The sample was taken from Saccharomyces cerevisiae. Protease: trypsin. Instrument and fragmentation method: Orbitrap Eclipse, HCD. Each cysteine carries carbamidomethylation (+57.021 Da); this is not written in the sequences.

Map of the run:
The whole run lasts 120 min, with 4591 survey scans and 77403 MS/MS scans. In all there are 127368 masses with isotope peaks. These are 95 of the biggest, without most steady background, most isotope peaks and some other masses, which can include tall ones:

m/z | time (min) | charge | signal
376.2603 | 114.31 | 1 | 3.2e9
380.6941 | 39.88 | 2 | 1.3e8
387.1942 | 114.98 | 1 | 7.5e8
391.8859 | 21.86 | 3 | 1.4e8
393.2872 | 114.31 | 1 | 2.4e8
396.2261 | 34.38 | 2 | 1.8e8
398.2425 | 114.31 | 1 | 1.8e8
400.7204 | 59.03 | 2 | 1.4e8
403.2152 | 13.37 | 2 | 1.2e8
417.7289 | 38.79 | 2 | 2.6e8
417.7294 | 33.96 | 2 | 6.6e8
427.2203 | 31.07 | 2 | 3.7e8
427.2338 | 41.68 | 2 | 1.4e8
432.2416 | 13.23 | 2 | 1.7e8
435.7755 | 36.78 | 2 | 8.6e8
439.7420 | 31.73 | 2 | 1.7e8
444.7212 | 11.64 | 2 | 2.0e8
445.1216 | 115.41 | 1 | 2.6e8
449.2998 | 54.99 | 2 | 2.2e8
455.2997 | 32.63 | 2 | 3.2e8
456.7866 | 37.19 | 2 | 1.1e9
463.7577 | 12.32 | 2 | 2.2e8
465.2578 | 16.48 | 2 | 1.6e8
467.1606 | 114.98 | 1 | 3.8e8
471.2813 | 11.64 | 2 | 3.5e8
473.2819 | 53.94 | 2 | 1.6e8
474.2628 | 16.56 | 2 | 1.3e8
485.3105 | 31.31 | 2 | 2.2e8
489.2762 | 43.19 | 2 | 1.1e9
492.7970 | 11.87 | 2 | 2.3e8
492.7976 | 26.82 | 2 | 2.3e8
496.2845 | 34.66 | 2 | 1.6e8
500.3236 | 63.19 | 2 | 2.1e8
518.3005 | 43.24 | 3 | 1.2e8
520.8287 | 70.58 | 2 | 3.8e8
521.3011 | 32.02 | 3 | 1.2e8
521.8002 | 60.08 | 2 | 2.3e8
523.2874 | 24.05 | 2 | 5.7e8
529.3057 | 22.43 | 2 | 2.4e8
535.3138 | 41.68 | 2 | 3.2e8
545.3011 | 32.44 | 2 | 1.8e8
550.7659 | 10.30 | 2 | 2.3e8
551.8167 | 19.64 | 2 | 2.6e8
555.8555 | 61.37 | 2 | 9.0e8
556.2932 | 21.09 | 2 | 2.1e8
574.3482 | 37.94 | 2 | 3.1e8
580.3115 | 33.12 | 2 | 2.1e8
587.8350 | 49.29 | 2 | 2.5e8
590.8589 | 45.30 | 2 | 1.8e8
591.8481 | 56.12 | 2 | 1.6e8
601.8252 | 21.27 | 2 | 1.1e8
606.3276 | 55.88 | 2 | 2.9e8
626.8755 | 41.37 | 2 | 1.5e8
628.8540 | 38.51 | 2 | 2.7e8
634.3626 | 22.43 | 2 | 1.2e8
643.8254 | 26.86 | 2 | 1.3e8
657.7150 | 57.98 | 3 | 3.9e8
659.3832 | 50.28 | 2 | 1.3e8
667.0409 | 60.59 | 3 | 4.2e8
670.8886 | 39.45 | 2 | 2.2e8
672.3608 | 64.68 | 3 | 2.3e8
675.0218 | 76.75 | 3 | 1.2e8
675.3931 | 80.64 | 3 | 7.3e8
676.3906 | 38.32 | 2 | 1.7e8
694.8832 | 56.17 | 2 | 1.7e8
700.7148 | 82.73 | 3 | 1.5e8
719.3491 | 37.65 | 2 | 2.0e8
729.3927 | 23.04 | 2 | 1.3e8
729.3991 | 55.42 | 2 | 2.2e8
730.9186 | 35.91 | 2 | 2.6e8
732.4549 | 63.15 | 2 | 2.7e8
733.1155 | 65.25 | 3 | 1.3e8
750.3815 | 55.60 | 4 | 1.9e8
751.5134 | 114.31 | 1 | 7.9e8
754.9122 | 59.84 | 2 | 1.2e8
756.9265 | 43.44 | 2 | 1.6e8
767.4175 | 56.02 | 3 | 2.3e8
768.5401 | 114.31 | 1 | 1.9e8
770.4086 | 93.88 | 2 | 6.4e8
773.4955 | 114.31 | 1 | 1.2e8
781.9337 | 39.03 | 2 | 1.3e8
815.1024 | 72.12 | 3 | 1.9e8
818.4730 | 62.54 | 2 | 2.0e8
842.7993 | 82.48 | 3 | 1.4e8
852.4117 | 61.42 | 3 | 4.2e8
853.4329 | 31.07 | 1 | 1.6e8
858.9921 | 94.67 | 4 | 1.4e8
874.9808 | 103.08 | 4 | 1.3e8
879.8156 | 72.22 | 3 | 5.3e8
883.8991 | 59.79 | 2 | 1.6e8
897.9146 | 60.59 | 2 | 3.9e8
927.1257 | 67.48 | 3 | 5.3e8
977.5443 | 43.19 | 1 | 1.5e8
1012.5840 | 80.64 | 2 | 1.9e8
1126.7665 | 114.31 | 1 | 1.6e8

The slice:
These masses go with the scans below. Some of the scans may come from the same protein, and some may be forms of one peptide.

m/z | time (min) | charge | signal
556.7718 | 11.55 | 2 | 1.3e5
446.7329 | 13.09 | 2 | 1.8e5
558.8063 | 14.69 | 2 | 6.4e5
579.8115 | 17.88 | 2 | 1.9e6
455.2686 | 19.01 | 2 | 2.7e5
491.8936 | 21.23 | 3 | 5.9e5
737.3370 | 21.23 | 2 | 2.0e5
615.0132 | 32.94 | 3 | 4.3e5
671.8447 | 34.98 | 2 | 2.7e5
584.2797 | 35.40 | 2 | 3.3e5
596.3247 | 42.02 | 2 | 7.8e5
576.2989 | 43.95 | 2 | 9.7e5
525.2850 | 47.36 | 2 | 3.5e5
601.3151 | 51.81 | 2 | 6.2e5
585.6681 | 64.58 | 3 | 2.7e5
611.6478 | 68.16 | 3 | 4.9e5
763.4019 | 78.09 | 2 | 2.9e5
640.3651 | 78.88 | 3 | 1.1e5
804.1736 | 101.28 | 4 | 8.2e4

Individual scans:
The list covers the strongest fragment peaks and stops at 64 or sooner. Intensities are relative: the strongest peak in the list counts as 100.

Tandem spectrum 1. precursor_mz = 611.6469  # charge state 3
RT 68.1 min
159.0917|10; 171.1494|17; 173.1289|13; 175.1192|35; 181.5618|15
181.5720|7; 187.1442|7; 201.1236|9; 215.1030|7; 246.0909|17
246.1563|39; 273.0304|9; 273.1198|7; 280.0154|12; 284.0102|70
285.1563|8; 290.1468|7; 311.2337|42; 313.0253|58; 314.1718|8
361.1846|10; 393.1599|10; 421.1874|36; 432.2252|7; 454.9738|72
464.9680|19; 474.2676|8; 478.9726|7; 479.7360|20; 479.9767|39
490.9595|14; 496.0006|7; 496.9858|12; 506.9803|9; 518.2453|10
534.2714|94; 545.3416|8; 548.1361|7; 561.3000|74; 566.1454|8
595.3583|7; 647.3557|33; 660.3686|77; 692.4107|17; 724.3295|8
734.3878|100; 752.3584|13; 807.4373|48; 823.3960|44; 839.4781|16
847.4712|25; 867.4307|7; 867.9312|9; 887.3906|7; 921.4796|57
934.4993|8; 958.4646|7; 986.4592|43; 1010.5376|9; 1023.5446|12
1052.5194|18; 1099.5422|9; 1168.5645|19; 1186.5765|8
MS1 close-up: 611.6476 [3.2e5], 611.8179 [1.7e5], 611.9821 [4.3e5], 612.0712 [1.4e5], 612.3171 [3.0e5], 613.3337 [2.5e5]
Peaks accounted for:
y1 175.12
y2 290.15
y3 421.19
y4 534.27
y5 647.36
y6 734.39
y7 847.47
y8 1010.54
y14(2+) 867.43
b2 215.10
b6 752.36
b7 823.40
b8 986.46
b9 1099.54
b10 1186.58
y2-NH3 273.12
b10-H2O 1168.56
a8 958.46
y14(2+) isotope 867.93
Likeliest peptide: VDTK(+42.01)HEAYLSILMDR [near certain]
From: Succinate--CoA ligase [ADP-forming] subunit beta, mitochondrial (LSC2, P53312)

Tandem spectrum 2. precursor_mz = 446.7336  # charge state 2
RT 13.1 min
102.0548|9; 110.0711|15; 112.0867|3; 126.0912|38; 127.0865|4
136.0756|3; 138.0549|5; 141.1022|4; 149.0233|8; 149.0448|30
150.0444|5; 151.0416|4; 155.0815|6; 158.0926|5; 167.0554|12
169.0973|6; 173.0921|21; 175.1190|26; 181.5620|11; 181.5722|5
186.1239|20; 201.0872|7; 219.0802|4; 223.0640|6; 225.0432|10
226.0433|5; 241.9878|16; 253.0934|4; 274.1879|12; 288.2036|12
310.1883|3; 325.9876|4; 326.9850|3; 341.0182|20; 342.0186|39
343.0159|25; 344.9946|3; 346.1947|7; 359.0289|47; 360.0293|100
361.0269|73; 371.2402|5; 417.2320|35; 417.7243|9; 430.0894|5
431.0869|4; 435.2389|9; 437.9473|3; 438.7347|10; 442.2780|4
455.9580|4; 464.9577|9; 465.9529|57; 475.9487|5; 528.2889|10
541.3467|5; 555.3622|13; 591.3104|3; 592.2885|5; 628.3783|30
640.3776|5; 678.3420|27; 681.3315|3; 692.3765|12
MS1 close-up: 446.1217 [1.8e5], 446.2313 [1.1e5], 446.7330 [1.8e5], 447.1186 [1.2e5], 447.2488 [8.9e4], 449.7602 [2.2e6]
Peaks accounted for:
y1 175.12
y2 288.20
y3 435.24
y5 692.38
b2 201.09
y1-NH3 158.09
y3-CH4SO 371.24
y4-CH4SO 541.35
y5-CH4SO 628.38
a2 173.09
imm E 102.05
imm R-NH3 112.09
imm K(ac)-NH3 126.09
Likeliest peptide: AESK(+42.01)M(+15.99)IR [toss-up]
From: Purine nucleoside phosphorylase (PNP1, Q05788), if the peptide is right

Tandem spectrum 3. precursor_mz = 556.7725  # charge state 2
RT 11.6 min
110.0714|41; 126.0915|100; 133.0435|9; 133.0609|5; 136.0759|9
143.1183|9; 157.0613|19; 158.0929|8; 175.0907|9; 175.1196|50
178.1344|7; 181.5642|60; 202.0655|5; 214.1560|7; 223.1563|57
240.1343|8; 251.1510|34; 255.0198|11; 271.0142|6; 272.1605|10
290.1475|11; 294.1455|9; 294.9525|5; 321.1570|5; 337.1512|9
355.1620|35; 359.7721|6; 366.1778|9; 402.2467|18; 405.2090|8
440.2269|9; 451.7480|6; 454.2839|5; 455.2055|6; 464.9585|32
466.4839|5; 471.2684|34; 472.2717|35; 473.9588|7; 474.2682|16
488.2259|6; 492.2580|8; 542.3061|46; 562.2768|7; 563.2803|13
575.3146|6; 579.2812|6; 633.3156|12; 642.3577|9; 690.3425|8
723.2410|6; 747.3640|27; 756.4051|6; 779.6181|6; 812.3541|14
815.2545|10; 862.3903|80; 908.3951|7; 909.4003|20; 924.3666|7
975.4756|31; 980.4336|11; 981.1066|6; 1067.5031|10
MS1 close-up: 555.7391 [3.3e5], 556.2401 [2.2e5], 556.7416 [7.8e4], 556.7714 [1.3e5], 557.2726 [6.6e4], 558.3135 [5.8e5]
Peaks accounted for:
y1 175.12
y2 290.15
y6 747.36
y7 862.39
y8 975.48
b2 251.15
b3 366.18
y1-NH3 158.09
a2 223.16
imm H 110.07
Likeliest peptide: HIDQVTEDR [near certain]
From: Chromosome transmission fidelity protein 18 (CTF18, P49956)

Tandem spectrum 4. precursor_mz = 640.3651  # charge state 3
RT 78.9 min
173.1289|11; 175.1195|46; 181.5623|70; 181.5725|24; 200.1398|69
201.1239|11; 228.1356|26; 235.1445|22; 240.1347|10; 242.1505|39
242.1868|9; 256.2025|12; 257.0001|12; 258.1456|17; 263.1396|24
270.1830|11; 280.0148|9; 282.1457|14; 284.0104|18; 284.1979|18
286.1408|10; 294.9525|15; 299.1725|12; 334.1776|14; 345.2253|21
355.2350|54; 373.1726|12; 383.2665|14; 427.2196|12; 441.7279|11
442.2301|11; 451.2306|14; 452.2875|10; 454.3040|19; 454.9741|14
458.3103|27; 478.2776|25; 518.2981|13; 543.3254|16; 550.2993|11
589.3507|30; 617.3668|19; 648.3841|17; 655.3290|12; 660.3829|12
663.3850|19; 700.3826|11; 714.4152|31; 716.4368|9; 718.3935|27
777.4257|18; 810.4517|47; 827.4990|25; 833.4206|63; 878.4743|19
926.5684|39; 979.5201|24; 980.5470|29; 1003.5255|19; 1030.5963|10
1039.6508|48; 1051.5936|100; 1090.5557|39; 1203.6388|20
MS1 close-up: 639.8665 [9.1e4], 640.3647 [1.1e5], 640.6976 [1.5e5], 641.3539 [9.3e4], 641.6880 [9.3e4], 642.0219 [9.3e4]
Peaks accounted for: none made
Likeliest peptide: unknown

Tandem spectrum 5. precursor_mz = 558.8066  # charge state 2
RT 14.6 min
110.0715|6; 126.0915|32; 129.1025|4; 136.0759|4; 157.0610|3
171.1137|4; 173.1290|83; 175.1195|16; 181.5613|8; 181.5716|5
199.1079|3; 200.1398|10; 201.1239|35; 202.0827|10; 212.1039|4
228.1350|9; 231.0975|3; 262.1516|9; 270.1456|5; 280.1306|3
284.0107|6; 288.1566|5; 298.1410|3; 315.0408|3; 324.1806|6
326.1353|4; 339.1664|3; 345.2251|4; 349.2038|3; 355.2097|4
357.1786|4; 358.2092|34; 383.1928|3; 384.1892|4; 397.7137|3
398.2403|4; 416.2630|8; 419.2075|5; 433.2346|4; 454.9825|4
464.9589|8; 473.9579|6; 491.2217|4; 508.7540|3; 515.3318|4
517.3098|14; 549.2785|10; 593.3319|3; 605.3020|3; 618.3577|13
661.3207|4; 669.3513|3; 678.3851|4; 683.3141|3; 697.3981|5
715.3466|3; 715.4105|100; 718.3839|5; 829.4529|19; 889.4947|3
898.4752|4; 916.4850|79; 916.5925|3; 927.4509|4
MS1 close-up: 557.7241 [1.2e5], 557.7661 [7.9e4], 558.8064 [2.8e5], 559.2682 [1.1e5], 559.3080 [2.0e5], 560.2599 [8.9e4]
Peaks accounted for:
y1 175.12
y2 345.23
y3 416.26
y4 517.31
y5 618.36
y6 715.41
y6(2+) 358.21
y7 829.45
y8 916.49
b2 201.12
b3 288.16
y6-H2O 697.40
y6-H2O(2+) 349.20
y8-H2O 898.48
b3-H2O 270.15
b4-H2O 384.19
a2 173.13
internal PT-CO 171.11
internal PT 199.11
internal SN 202.08
internal NP 212.10
imm K(ac)-NH3 126.09
Likeliest peptide: TVSNPTTAK(+42.01)R [near certain]
From: Protein BIM1 (BIM1, P40013)

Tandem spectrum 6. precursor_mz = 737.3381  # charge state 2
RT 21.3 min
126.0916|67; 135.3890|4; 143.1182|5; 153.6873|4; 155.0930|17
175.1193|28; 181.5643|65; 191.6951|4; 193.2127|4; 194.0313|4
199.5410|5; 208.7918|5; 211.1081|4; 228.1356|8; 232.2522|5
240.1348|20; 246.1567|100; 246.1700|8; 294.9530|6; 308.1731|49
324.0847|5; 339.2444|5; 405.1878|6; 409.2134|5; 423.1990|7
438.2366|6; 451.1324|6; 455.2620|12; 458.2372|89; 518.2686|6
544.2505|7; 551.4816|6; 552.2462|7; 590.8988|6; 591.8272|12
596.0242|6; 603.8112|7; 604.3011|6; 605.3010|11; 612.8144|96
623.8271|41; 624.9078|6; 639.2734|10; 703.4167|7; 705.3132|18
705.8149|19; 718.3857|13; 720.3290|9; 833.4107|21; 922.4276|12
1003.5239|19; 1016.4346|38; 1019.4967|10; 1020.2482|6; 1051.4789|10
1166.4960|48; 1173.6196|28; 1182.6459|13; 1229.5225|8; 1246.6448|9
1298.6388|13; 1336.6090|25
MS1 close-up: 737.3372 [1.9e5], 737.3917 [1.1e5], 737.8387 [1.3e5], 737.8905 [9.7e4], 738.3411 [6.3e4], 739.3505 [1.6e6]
Peaks accounted for:
y1 175.12
y2 246.16
y4 458.24
y8 922.43
y9 1051.48
y10 1166.50
y11 1336.61
b2 308.17
b3 423.20
b4 552.25
b5 639.27
b8 1016.43
b3-H2O 405.19
b6-H2O 720.33
imm K(ac)-NH3 126.09
imm K(ac) 143.12
Likeliest peptide: HK(+42.01)DESVYDPDAR [near certain]
From: Protein BIM1 (BIM1, P40013)

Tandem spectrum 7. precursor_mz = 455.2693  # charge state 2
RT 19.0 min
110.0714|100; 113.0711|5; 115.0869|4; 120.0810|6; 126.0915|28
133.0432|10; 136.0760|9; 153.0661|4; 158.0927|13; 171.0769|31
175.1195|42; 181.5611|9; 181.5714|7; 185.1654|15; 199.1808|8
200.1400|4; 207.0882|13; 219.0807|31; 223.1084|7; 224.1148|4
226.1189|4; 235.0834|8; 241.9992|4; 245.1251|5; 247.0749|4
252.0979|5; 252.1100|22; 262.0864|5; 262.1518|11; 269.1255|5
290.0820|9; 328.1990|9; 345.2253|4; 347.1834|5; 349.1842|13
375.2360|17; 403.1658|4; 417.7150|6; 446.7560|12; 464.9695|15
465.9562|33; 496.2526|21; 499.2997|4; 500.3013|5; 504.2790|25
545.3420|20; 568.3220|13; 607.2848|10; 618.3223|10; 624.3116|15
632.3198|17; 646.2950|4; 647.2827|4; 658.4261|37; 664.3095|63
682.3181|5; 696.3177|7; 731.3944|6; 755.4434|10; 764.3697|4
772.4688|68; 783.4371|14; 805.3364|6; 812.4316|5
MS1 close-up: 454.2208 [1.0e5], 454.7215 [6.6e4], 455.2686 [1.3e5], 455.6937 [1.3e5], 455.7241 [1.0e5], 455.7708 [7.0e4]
Peaks accounted for:
y1 175.12
y2 345.23
y4 545.34
y5 658.43
y6 772.47
b2 252.11
y1-NH3 158.09
y2-NH3 328.20
y6-NH3 755.44
b2-NH3 235.08
b3-H2O 347.18
a2 224.11
parent-NH3(2+) 446.76
imm H 110.07
imm K(ac)-NH3 126.09
Likeliest peptide: HNLSLK(+42.01)R [near certain]
From: Syntaxin UFE1 (UFE1, P41834)

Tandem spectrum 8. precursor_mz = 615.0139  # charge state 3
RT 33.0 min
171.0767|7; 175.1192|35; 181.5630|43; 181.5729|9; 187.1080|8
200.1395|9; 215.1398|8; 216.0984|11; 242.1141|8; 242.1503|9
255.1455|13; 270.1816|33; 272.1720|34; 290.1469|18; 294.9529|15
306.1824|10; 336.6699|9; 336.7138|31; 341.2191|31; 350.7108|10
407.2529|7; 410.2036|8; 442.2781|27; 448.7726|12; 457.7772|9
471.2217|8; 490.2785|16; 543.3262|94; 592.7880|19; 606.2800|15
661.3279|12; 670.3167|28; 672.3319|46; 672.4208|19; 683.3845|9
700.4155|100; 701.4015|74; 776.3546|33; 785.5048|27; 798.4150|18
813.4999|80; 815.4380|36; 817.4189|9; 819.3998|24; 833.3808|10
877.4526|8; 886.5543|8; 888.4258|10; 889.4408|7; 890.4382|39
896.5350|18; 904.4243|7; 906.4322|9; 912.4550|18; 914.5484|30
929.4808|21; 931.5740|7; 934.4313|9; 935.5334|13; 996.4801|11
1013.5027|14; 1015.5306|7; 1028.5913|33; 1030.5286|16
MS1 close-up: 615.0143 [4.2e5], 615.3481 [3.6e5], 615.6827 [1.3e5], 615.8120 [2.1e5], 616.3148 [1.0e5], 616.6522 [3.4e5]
Peaks accounted for:
y1 175.12
y2 272.17
y3 442.28
y4 543.33
y6 701.40
y7 815.44
y8 929.48
y9 1030.53
b3 490.28
b5 700.42
b5(2+) 350.71
b6 813.50
b6(2+) 407.25
b7 914.55
b7(2+) 457.78
b8 1028.59
y2-NH3 255.15
y7-NH3 798.42
y8-NH3 912.46
y9-NH3 1013.50
b5-NH3 683.38
b7-H2O 896.54
b7-H2O(2+) 448.77
a2 306.18
a5 672.42
a6 785.50
a7 886.55
internal IT 215.14
internal TN 216.10
Likeliest peptide: K(+42.01)YRPIITNNSATK(+42.01)PR [very likely]
From: Protein BIM1 (BIM1, P40013)

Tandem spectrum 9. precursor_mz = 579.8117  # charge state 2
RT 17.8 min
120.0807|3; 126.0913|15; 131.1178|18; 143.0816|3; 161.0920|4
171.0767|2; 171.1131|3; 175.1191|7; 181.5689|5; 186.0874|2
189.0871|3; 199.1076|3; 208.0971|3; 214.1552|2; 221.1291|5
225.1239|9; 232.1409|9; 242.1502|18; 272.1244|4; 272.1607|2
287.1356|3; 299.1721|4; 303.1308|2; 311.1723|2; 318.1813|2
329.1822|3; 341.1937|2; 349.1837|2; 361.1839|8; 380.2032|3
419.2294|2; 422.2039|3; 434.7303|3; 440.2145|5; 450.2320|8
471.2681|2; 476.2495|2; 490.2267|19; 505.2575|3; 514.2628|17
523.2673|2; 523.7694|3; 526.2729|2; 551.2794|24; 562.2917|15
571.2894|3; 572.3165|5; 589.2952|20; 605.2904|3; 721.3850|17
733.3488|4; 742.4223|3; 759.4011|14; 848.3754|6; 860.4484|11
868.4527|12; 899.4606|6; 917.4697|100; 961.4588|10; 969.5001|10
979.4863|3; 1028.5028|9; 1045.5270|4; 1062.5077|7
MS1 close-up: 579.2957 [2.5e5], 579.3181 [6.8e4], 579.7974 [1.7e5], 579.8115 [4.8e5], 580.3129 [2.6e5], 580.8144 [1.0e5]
Peaks accounted for:
y1 175.12
y2 232.14
y3 361.18
y4 490.23
y5 589.30
y6 759.40
y6(2+) 380.20
y7 860.45
y8 917.47
y9 1045.53
y9(2+) 523.27
b2 242.15
b3 299.17
y8-H2O 899.46
y8-H2O(2+) 450.23
y9-NH3 1028.50
y9-H2O(2+) 514.26
b2-NH3 225.12
a2 214.16
internal QG 186.09
internal TK(+42.01) 272.16
internal QGT 287.14
internal GTK(+42.01)-H2O 311.17
internal GTK(+42.01) 329.18
imm K(ac)-NH3 126.09
y9(2+) isotope 523.77
Likeliest peptide: LQGTK(+42.01)VEEGR [near certain]
From: Succinate--CoA ligase [ADP-forming] subunit beta, mitochondrial (LSC2, P53312)

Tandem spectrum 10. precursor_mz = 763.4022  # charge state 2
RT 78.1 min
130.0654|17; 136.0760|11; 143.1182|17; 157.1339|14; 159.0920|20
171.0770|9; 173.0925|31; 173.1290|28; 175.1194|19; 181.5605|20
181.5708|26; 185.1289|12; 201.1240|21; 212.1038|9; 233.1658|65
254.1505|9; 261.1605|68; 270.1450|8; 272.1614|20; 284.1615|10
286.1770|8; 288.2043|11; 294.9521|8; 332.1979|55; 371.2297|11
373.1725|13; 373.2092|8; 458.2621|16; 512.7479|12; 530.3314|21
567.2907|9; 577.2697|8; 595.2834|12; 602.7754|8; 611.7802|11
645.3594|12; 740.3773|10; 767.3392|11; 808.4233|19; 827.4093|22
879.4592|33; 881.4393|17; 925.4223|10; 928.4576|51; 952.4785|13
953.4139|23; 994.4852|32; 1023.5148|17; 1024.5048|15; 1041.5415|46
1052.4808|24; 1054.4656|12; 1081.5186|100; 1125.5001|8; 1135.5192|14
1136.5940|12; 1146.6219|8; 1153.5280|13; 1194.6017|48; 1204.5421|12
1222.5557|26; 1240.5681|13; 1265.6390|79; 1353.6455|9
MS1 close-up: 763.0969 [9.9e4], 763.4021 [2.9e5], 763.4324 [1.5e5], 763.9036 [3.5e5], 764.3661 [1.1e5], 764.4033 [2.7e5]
Peaks accounted for:
y1 175.12
y2 288.20
y4 530.33
y5 645.36
y6 808.42
y7 879.46
y8 994.49
y9 1081.52
y10 1194.60
y11 1265.64
b2 261.16
b3 332.20
b8 881.44
a2 233.17
internal LA-CO 157.13
internal LS-CO 173.13
internal LA 185.13
internal LS 201.12
internal ALS-H2O 254.15
internal ALS 272.16
imm Y 136.08
Likeliest peptide: FLALSDAYDLELR [near certain]
From: Purine nucleoside phosphorylase (PNP1, Q05788)
Further peaks fit a co-eluting peptide: LGSDILTSFTMVSR (2+), giving b4 373.17, y6 740.38, y7 827.41, y8 928.46, y9 1041.54

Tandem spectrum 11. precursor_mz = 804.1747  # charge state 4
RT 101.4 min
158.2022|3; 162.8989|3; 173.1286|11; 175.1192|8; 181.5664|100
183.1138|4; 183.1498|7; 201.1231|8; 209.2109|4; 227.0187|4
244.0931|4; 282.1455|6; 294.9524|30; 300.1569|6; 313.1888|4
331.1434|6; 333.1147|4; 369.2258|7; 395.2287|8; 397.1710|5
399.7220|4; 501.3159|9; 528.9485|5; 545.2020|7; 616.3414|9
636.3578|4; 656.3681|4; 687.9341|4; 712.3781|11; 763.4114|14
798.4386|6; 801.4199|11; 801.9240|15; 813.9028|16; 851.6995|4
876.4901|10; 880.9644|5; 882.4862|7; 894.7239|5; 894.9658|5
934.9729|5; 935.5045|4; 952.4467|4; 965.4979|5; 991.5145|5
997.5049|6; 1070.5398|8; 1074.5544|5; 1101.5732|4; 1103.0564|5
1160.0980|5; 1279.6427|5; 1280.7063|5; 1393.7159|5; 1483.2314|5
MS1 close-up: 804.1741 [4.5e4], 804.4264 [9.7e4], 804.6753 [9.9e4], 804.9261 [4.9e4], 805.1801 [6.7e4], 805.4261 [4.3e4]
Peaks accounted for:
y1 175.12
y3 369.23
y13(2+) 813.90
y15(2+) 934.97
y16(2+) 991.51
y18(2+) 1070.54
y22(2+) 1279.64
b6 656.37
b8 798.44
b8(2+) 399.72
Likeliest peptide: EAITK(+42.01)AAAYISAILEPHFK(+42.01)NTTNFEPPR [long shot]
From: Purine nucleoside phosphorylase (PNP1, Q05788), if the peptide is right

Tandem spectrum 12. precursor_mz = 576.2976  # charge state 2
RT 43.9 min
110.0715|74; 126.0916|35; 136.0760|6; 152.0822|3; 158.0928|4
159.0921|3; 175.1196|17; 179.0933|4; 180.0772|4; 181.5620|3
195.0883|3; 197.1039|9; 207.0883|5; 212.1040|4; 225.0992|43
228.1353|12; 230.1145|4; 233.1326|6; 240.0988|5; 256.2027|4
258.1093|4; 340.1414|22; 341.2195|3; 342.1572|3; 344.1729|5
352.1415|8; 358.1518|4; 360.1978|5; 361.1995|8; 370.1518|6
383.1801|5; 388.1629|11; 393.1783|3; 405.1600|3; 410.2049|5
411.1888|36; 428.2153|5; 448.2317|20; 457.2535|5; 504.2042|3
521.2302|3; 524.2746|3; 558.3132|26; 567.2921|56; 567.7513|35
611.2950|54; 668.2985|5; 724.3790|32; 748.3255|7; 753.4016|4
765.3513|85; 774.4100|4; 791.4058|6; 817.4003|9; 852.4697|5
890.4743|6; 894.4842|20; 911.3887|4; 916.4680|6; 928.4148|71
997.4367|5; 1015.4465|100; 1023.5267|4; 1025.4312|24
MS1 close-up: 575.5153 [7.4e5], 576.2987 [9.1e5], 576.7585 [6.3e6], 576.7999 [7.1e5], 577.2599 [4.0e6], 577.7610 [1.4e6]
Peaks accounted for:
y1 175.12
y2 361.20
y3 448.23
y4 611.30
y5 724.38
y6 894.48
y7 1023.53
b2 258.11
b3 428.22
y1-NH3 158.09
y2-NH3 344.17
b2-H2O 240.10
b3-H2O 410.20
b3-NH3 411.19
b4-NH3 524.27
a2 230.11
parent-H2O(2+) 567.29
imm K(ac)-NH3 126.09
imm Y 136.08
imm W 159.09
Likeliest peptide: QEK(+42.01)IYSWR [near certain]
From: Succinate--CoA ligase [ADP-forming] subunit beta, mitochondrial (LSC2, P53312)

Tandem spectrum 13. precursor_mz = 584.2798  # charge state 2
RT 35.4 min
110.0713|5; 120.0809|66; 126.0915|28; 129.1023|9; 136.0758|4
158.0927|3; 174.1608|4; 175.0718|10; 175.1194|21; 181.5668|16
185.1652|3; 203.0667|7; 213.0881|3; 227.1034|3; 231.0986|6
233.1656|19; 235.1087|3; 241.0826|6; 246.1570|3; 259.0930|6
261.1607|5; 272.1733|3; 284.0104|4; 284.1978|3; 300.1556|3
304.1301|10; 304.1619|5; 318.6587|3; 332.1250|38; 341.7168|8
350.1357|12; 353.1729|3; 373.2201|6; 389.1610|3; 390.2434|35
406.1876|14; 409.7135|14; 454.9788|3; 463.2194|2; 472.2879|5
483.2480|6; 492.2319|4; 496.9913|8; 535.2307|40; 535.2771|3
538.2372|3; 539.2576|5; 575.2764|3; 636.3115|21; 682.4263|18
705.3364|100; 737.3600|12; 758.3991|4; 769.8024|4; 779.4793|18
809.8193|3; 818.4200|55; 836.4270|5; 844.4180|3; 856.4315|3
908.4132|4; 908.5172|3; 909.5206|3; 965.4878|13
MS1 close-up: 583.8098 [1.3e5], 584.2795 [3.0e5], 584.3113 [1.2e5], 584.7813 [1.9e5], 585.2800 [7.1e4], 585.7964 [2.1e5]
Peaks accounted for:
y1 175.12
y2 246.16
y3 406.19
y4 535.23
y5 705.34
y5(2+) 353.17
y6 818.42
y6(2+) 409.71
y7 965.49
y7(2+) 483.25
b2 203.07
b3 350.14
b4 463.22
y1-NH3 158.09
y3-NH3 389.16
b3-H2O 332.13
a2 175.07
parent-H2O(2+) 575.28
internal FI-CO 233.17
internal SF 235.11
internal FI 261.16
internal IK(+42.01) 284.20
internal K(+42.01)E 300.16
imm F 120.08
imm K(ac)-NH3 126.09
Likeliest peptide: DSFIK(+42.01)ECAR [near certain]
From: Syntaxin UFE1 (UFE1, P41834)
Further peaks fit a co-eluting peptide: EEEPPIVTPR (2+), giving b2 259.09, y2 272.17, y3 373.22, y4 472.29, y6 682.43, y7 779.48, y8 908.52

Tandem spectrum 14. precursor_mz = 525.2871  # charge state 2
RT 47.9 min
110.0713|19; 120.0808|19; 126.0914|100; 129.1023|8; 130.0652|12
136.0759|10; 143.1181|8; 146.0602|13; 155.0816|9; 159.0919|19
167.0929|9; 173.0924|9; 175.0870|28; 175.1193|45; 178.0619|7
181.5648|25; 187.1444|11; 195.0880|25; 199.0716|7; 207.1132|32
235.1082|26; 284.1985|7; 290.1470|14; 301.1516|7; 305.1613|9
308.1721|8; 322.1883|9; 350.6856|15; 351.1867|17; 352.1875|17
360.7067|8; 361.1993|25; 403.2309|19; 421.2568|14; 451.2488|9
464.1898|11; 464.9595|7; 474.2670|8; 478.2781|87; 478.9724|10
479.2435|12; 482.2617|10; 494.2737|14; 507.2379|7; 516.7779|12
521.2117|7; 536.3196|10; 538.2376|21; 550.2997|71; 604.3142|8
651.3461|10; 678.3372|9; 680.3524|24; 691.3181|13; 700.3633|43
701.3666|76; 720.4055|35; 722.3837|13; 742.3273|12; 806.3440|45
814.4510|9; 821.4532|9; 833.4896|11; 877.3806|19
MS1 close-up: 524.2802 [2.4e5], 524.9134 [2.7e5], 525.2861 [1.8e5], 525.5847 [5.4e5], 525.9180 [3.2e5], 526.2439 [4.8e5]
Peaks accounted for:
y1 175.12
y2 290.15
y3 403.23
y4 550.30
y5 720.41
y5(2+) 360.71
y6 833.49
b2-H2O 199.07
b4-H2O 482.26
parent-NH3(2+) 516.78
imm F 120.08
imm K(ac)-NH3 126.09
imm K(ac) 143.12
Likeliest peptide: ESLK(+42.01)FIDR [near certain]
From: Nonsense-mediated decay protein 4 (NMD4, Q12129)

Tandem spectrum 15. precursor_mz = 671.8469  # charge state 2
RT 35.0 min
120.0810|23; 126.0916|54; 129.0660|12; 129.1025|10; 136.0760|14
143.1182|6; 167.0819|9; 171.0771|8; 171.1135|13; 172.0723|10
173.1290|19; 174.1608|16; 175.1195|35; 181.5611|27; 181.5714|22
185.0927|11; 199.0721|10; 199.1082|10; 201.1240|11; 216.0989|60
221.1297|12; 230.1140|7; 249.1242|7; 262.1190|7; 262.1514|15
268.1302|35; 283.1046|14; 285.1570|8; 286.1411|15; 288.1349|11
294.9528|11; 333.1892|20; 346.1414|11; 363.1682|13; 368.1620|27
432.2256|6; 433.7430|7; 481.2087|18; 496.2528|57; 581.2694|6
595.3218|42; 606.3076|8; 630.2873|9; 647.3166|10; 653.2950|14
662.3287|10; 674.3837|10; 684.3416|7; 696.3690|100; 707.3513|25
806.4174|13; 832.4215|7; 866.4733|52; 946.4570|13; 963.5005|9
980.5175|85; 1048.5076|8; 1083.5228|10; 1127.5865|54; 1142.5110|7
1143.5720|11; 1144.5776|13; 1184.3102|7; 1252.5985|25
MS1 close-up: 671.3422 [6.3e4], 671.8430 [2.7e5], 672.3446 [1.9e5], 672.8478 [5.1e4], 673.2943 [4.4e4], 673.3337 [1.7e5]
Peaks accounted for:
y1 175.12
y2 262.15
y3 333.19
y4 496.25
y5 595.32
y6 696.37
y7 866.47
y7(2+) 433.74
y8 980.52
y9 1127.59
b2 216.10
b3 363.17
b5 647.32
y8-NH3 963.50
b2-NH3 199.07
b3-NH3 346.14
b5-NH3 630.29
internal TV-CO 173.13
internal TV 201.12
internal NF 262.12
internal NK(+42.01) 285.16
internal FNK(+42.01) 432.23
imm F 120.08
imm K(ac)-NH3 126.09
imm Y 136.08
imm K(ac) 143.12
Likeliest peptide: TNFNK(+42.01)TVYASR [near certain]
From: Nonsense-mediated decay protein 4 (NMD4, Q12129)

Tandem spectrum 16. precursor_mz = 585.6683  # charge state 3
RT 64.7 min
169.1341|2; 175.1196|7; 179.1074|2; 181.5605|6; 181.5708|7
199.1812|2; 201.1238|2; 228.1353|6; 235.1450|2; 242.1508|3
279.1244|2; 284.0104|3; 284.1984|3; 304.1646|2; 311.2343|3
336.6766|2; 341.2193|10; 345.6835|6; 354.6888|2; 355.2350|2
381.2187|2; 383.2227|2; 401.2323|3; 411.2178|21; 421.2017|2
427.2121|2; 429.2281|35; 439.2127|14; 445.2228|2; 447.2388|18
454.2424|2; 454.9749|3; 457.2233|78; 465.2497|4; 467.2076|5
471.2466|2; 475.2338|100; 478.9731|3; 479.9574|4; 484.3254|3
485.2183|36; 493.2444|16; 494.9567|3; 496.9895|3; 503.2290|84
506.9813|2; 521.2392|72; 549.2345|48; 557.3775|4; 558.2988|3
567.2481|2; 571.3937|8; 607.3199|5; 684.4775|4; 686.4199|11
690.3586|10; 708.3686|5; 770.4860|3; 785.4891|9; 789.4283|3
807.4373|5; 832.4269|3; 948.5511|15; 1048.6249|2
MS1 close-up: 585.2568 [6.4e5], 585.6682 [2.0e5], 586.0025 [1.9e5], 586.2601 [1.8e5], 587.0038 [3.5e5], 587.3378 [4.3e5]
Peaks accounted for:
y1 175.12
y4 571.39
y5 686.42
y6 785.49
y7 948.55
b5 607.32
b5(2+) 304.16
b6 708.37
b6(2+) 354.69
b7 807.44
b6-H2O 690.36
b6-H2O(2+) 345.68
b7-H2O 789.43
Likeliest peptide: HGIEK(+42.01)TVYVDK(+42.01)LIR [long shot]
From: Protein BIM1 (BIM1, P40013), if the peptide is right

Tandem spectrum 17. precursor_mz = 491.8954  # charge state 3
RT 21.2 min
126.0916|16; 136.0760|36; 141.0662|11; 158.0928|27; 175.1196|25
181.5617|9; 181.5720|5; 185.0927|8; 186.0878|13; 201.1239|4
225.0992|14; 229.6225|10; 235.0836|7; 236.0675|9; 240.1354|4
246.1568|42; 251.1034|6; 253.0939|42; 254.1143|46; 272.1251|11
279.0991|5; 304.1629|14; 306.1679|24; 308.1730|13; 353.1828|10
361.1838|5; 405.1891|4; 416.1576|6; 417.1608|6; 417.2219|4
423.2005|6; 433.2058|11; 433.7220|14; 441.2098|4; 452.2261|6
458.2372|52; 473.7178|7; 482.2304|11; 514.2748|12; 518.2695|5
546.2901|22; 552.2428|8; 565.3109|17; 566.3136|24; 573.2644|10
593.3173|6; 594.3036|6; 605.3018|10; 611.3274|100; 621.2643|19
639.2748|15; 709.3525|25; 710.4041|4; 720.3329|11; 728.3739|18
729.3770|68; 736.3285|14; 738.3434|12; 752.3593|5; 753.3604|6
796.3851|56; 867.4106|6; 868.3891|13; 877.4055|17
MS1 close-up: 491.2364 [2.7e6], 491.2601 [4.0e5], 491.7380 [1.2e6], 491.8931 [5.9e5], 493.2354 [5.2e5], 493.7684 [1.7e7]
The same neutral mass as scan 6, in a different charge state and at about the same time. Shared peaks include that scan's b2, b3, b4, b5, y1, y2 and y4.
Peaks accounted for:
y1 175.12
y2 246.16
y3 361.18
y4 458.24
y4(2+) 229.62
y5 573.26
y6 736.33
b2 308.17
b3 423.20
b4 552.24
b5 639.27
b6 738.34
y1-NH3 158.09
y4-NH3 441.21
b3-H2O 405.19
b5-H2O 621.26
b6-H2O 720.33
imm K(ac)-NH3 126.09
imm Y 136.08
Likeliest peptide: HK(+42.01)DESVYDPDAR [near certain]
From: Protein BIM1 (BIM1, P40013)
Further peaks fit a co-eluting peptide: NASYLEER (2+), giving b2 186.09, y2 304.16, y3 433.21, y4 546.29, y5 709.35, y6 796.39

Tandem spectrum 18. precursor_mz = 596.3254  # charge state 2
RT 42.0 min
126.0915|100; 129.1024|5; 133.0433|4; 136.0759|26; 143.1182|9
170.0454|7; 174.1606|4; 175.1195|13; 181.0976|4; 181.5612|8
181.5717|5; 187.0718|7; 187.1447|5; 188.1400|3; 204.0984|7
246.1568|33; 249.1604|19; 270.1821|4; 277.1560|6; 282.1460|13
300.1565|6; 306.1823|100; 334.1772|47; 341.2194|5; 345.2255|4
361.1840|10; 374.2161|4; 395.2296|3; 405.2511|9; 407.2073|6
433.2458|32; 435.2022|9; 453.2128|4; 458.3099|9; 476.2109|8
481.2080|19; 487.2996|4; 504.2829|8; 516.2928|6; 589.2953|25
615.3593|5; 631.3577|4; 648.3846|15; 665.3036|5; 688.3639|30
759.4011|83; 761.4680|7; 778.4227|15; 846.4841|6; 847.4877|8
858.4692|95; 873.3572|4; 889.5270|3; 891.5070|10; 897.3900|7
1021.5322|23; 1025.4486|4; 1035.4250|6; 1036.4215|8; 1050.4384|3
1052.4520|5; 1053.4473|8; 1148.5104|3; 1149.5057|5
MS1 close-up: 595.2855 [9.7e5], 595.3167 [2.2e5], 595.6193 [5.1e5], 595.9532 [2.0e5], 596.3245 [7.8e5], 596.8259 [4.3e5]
Peaks accounted for:
y1 175.12
y2 246.16
y3 361.18
y4 476.21
y5 589.30
y6 688.36
y7 759.40
y8 858.47
y9 1021.53
b2 334.18
b3 433.25
b4 504.28
a1 143.12
a2 306.18
a3 405.25
internal DA 187.07
internal VAV 270.18
imm K(ac)-NH3 126.09
imm Y 136.08
Likeliest peptide: K(+42.01)YVAVIDDAR [near certain]
From: Syntaxin UFE1 (UFE1, P41834)

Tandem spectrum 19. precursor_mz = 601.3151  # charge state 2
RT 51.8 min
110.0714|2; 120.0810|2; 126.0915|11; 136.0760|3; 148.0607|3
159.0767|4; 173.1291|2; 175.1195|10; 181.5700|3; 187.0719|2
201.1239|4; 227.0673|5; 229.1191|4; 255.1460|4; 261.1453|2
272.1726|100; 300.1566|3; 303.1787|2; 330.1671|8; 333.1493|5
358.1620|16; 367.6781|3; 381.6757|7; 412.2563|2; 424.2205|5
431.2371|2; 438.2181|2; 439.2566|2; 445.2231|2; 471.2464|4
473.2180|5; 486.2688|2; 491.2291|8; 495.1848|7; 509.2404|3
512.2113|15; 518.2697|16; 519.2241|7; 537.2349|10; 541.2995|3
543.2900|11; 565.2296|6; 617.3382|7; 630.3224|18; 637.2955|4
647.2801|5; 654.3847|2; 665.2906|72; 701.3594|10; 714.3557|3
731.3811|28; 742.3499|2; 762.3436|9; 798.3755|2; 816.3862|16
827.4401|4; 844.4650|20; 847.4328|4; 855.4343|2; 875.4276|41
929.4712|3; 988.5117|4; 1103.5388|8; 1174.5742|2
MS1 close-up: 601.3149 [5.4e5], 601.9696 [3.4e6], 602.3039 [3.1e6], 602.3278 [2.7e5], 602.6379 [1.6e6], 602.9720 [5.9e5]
Peaks accounted for:
y1 175.12
y2 303.18
y3 431.24
y4 518.27
y5 617.34
y6 731.38
y7 844.47
b3 358.16
b4 471.25
y6-NH3 714.36
y7-NH3 827.44
b2-H2O 227.07
a3 330.17
Likeliest peptide: (+42.01)-SDILNVSQQR [near certain]
From: Purine nucleoside phosphorylase (PNP1, Q05788)

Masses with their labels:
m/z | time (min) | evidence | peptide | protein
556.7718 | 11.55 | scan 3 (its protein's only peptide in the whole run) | HIDQVTEDR | CTF18 (rests on one peptide)
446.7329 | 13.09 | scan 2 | AESK(+42.01)M(+15.99)IR (uncertain) | PNP1, if the peptide is right
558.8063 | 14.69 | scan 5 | TVSNPTTAK(+42.01)R | BIM1
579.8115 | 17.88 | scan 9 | LQGTK(+42.01)VEEGR | LSC2
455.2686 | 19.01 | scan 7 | HNLSLK(+42.01)R | UFE1
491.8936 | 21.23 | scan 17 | HK(+42.01)DESVYDPDAR | BIM1
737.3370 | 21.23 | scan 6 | HK(+42.01)DESVYDPDAR | BIM1
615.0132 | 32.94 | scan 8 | K(+42.01)YRPIITNNSATK(+42.01)PR | BIM1
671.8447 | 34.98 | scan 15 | TNFNK(+42.01)TVYASR | NMD4
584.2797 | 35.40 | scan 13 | DSFIK(+42.01)ECAR | UFE1
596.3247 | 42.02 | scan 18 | K(+42.01)YVAVIDDAR | UFE1
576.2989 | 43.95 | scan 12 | QEK(+42.01)IYSWR | LSC2
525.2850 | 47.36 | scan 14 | ESLK(+42.01)FIDR | NMD4
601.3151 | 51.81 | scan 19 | (+42.01)-SDILNVSQQR | PNP1
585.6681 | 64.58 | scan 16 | HGIEK(+42.01)TVYVDK(+42.01)LIR (only a guess) | BIM1, if the peptide is right
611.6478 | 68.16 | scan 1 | VDTK(+42.01)HEAYLSILMDR | LSC2
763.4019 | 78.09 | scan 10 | FLALSDAYDLELR | PNP1
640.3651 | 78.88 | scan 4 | not assigned | -
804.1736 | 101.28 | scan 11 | EAITK(+42.01)AAAYISAILEPHFK(+42.01)NTTNFEPPR (only a guess) | PNP1, if the peptide is right

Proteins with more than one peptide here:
- Scans 1, 9 and 12: 3 peptides of Succinate--CoA ligase [ADP-forming] subunit beta, mitochondrial (LSC2, P53312). These scans cover residues 139-153, 266-273 and 389-398 of its 427 residues.
- Scans 5, 6, 8 and 17: 3 peptides of Protein BIM1 (BIM1, P40013). These scans cover residues 109-120 and 122-146 of its 344 residues. Scan 16 may belong here too.
- Scans 7, 13 and 18: 3 peptides of Syntaxin UFE1 (UFE1, P41834). These scans cover residues 11-20, 49-57 and 116-122 of its 346 residues.
- Scans 10 and 19: 2 peptides of Purine nucleoside phosphorylase (PNP1, Q05788). These scans cover residues 2-11 and 177-189 of its 311 residues. Scans 2 and 11 may belong here too.
- Scans 14 and 15: 2 peptides of Nonsense-mediated decay protein 4 (NMD4, Q12129). These scans cover residues 59-66 and 200-210 of its 218 residues.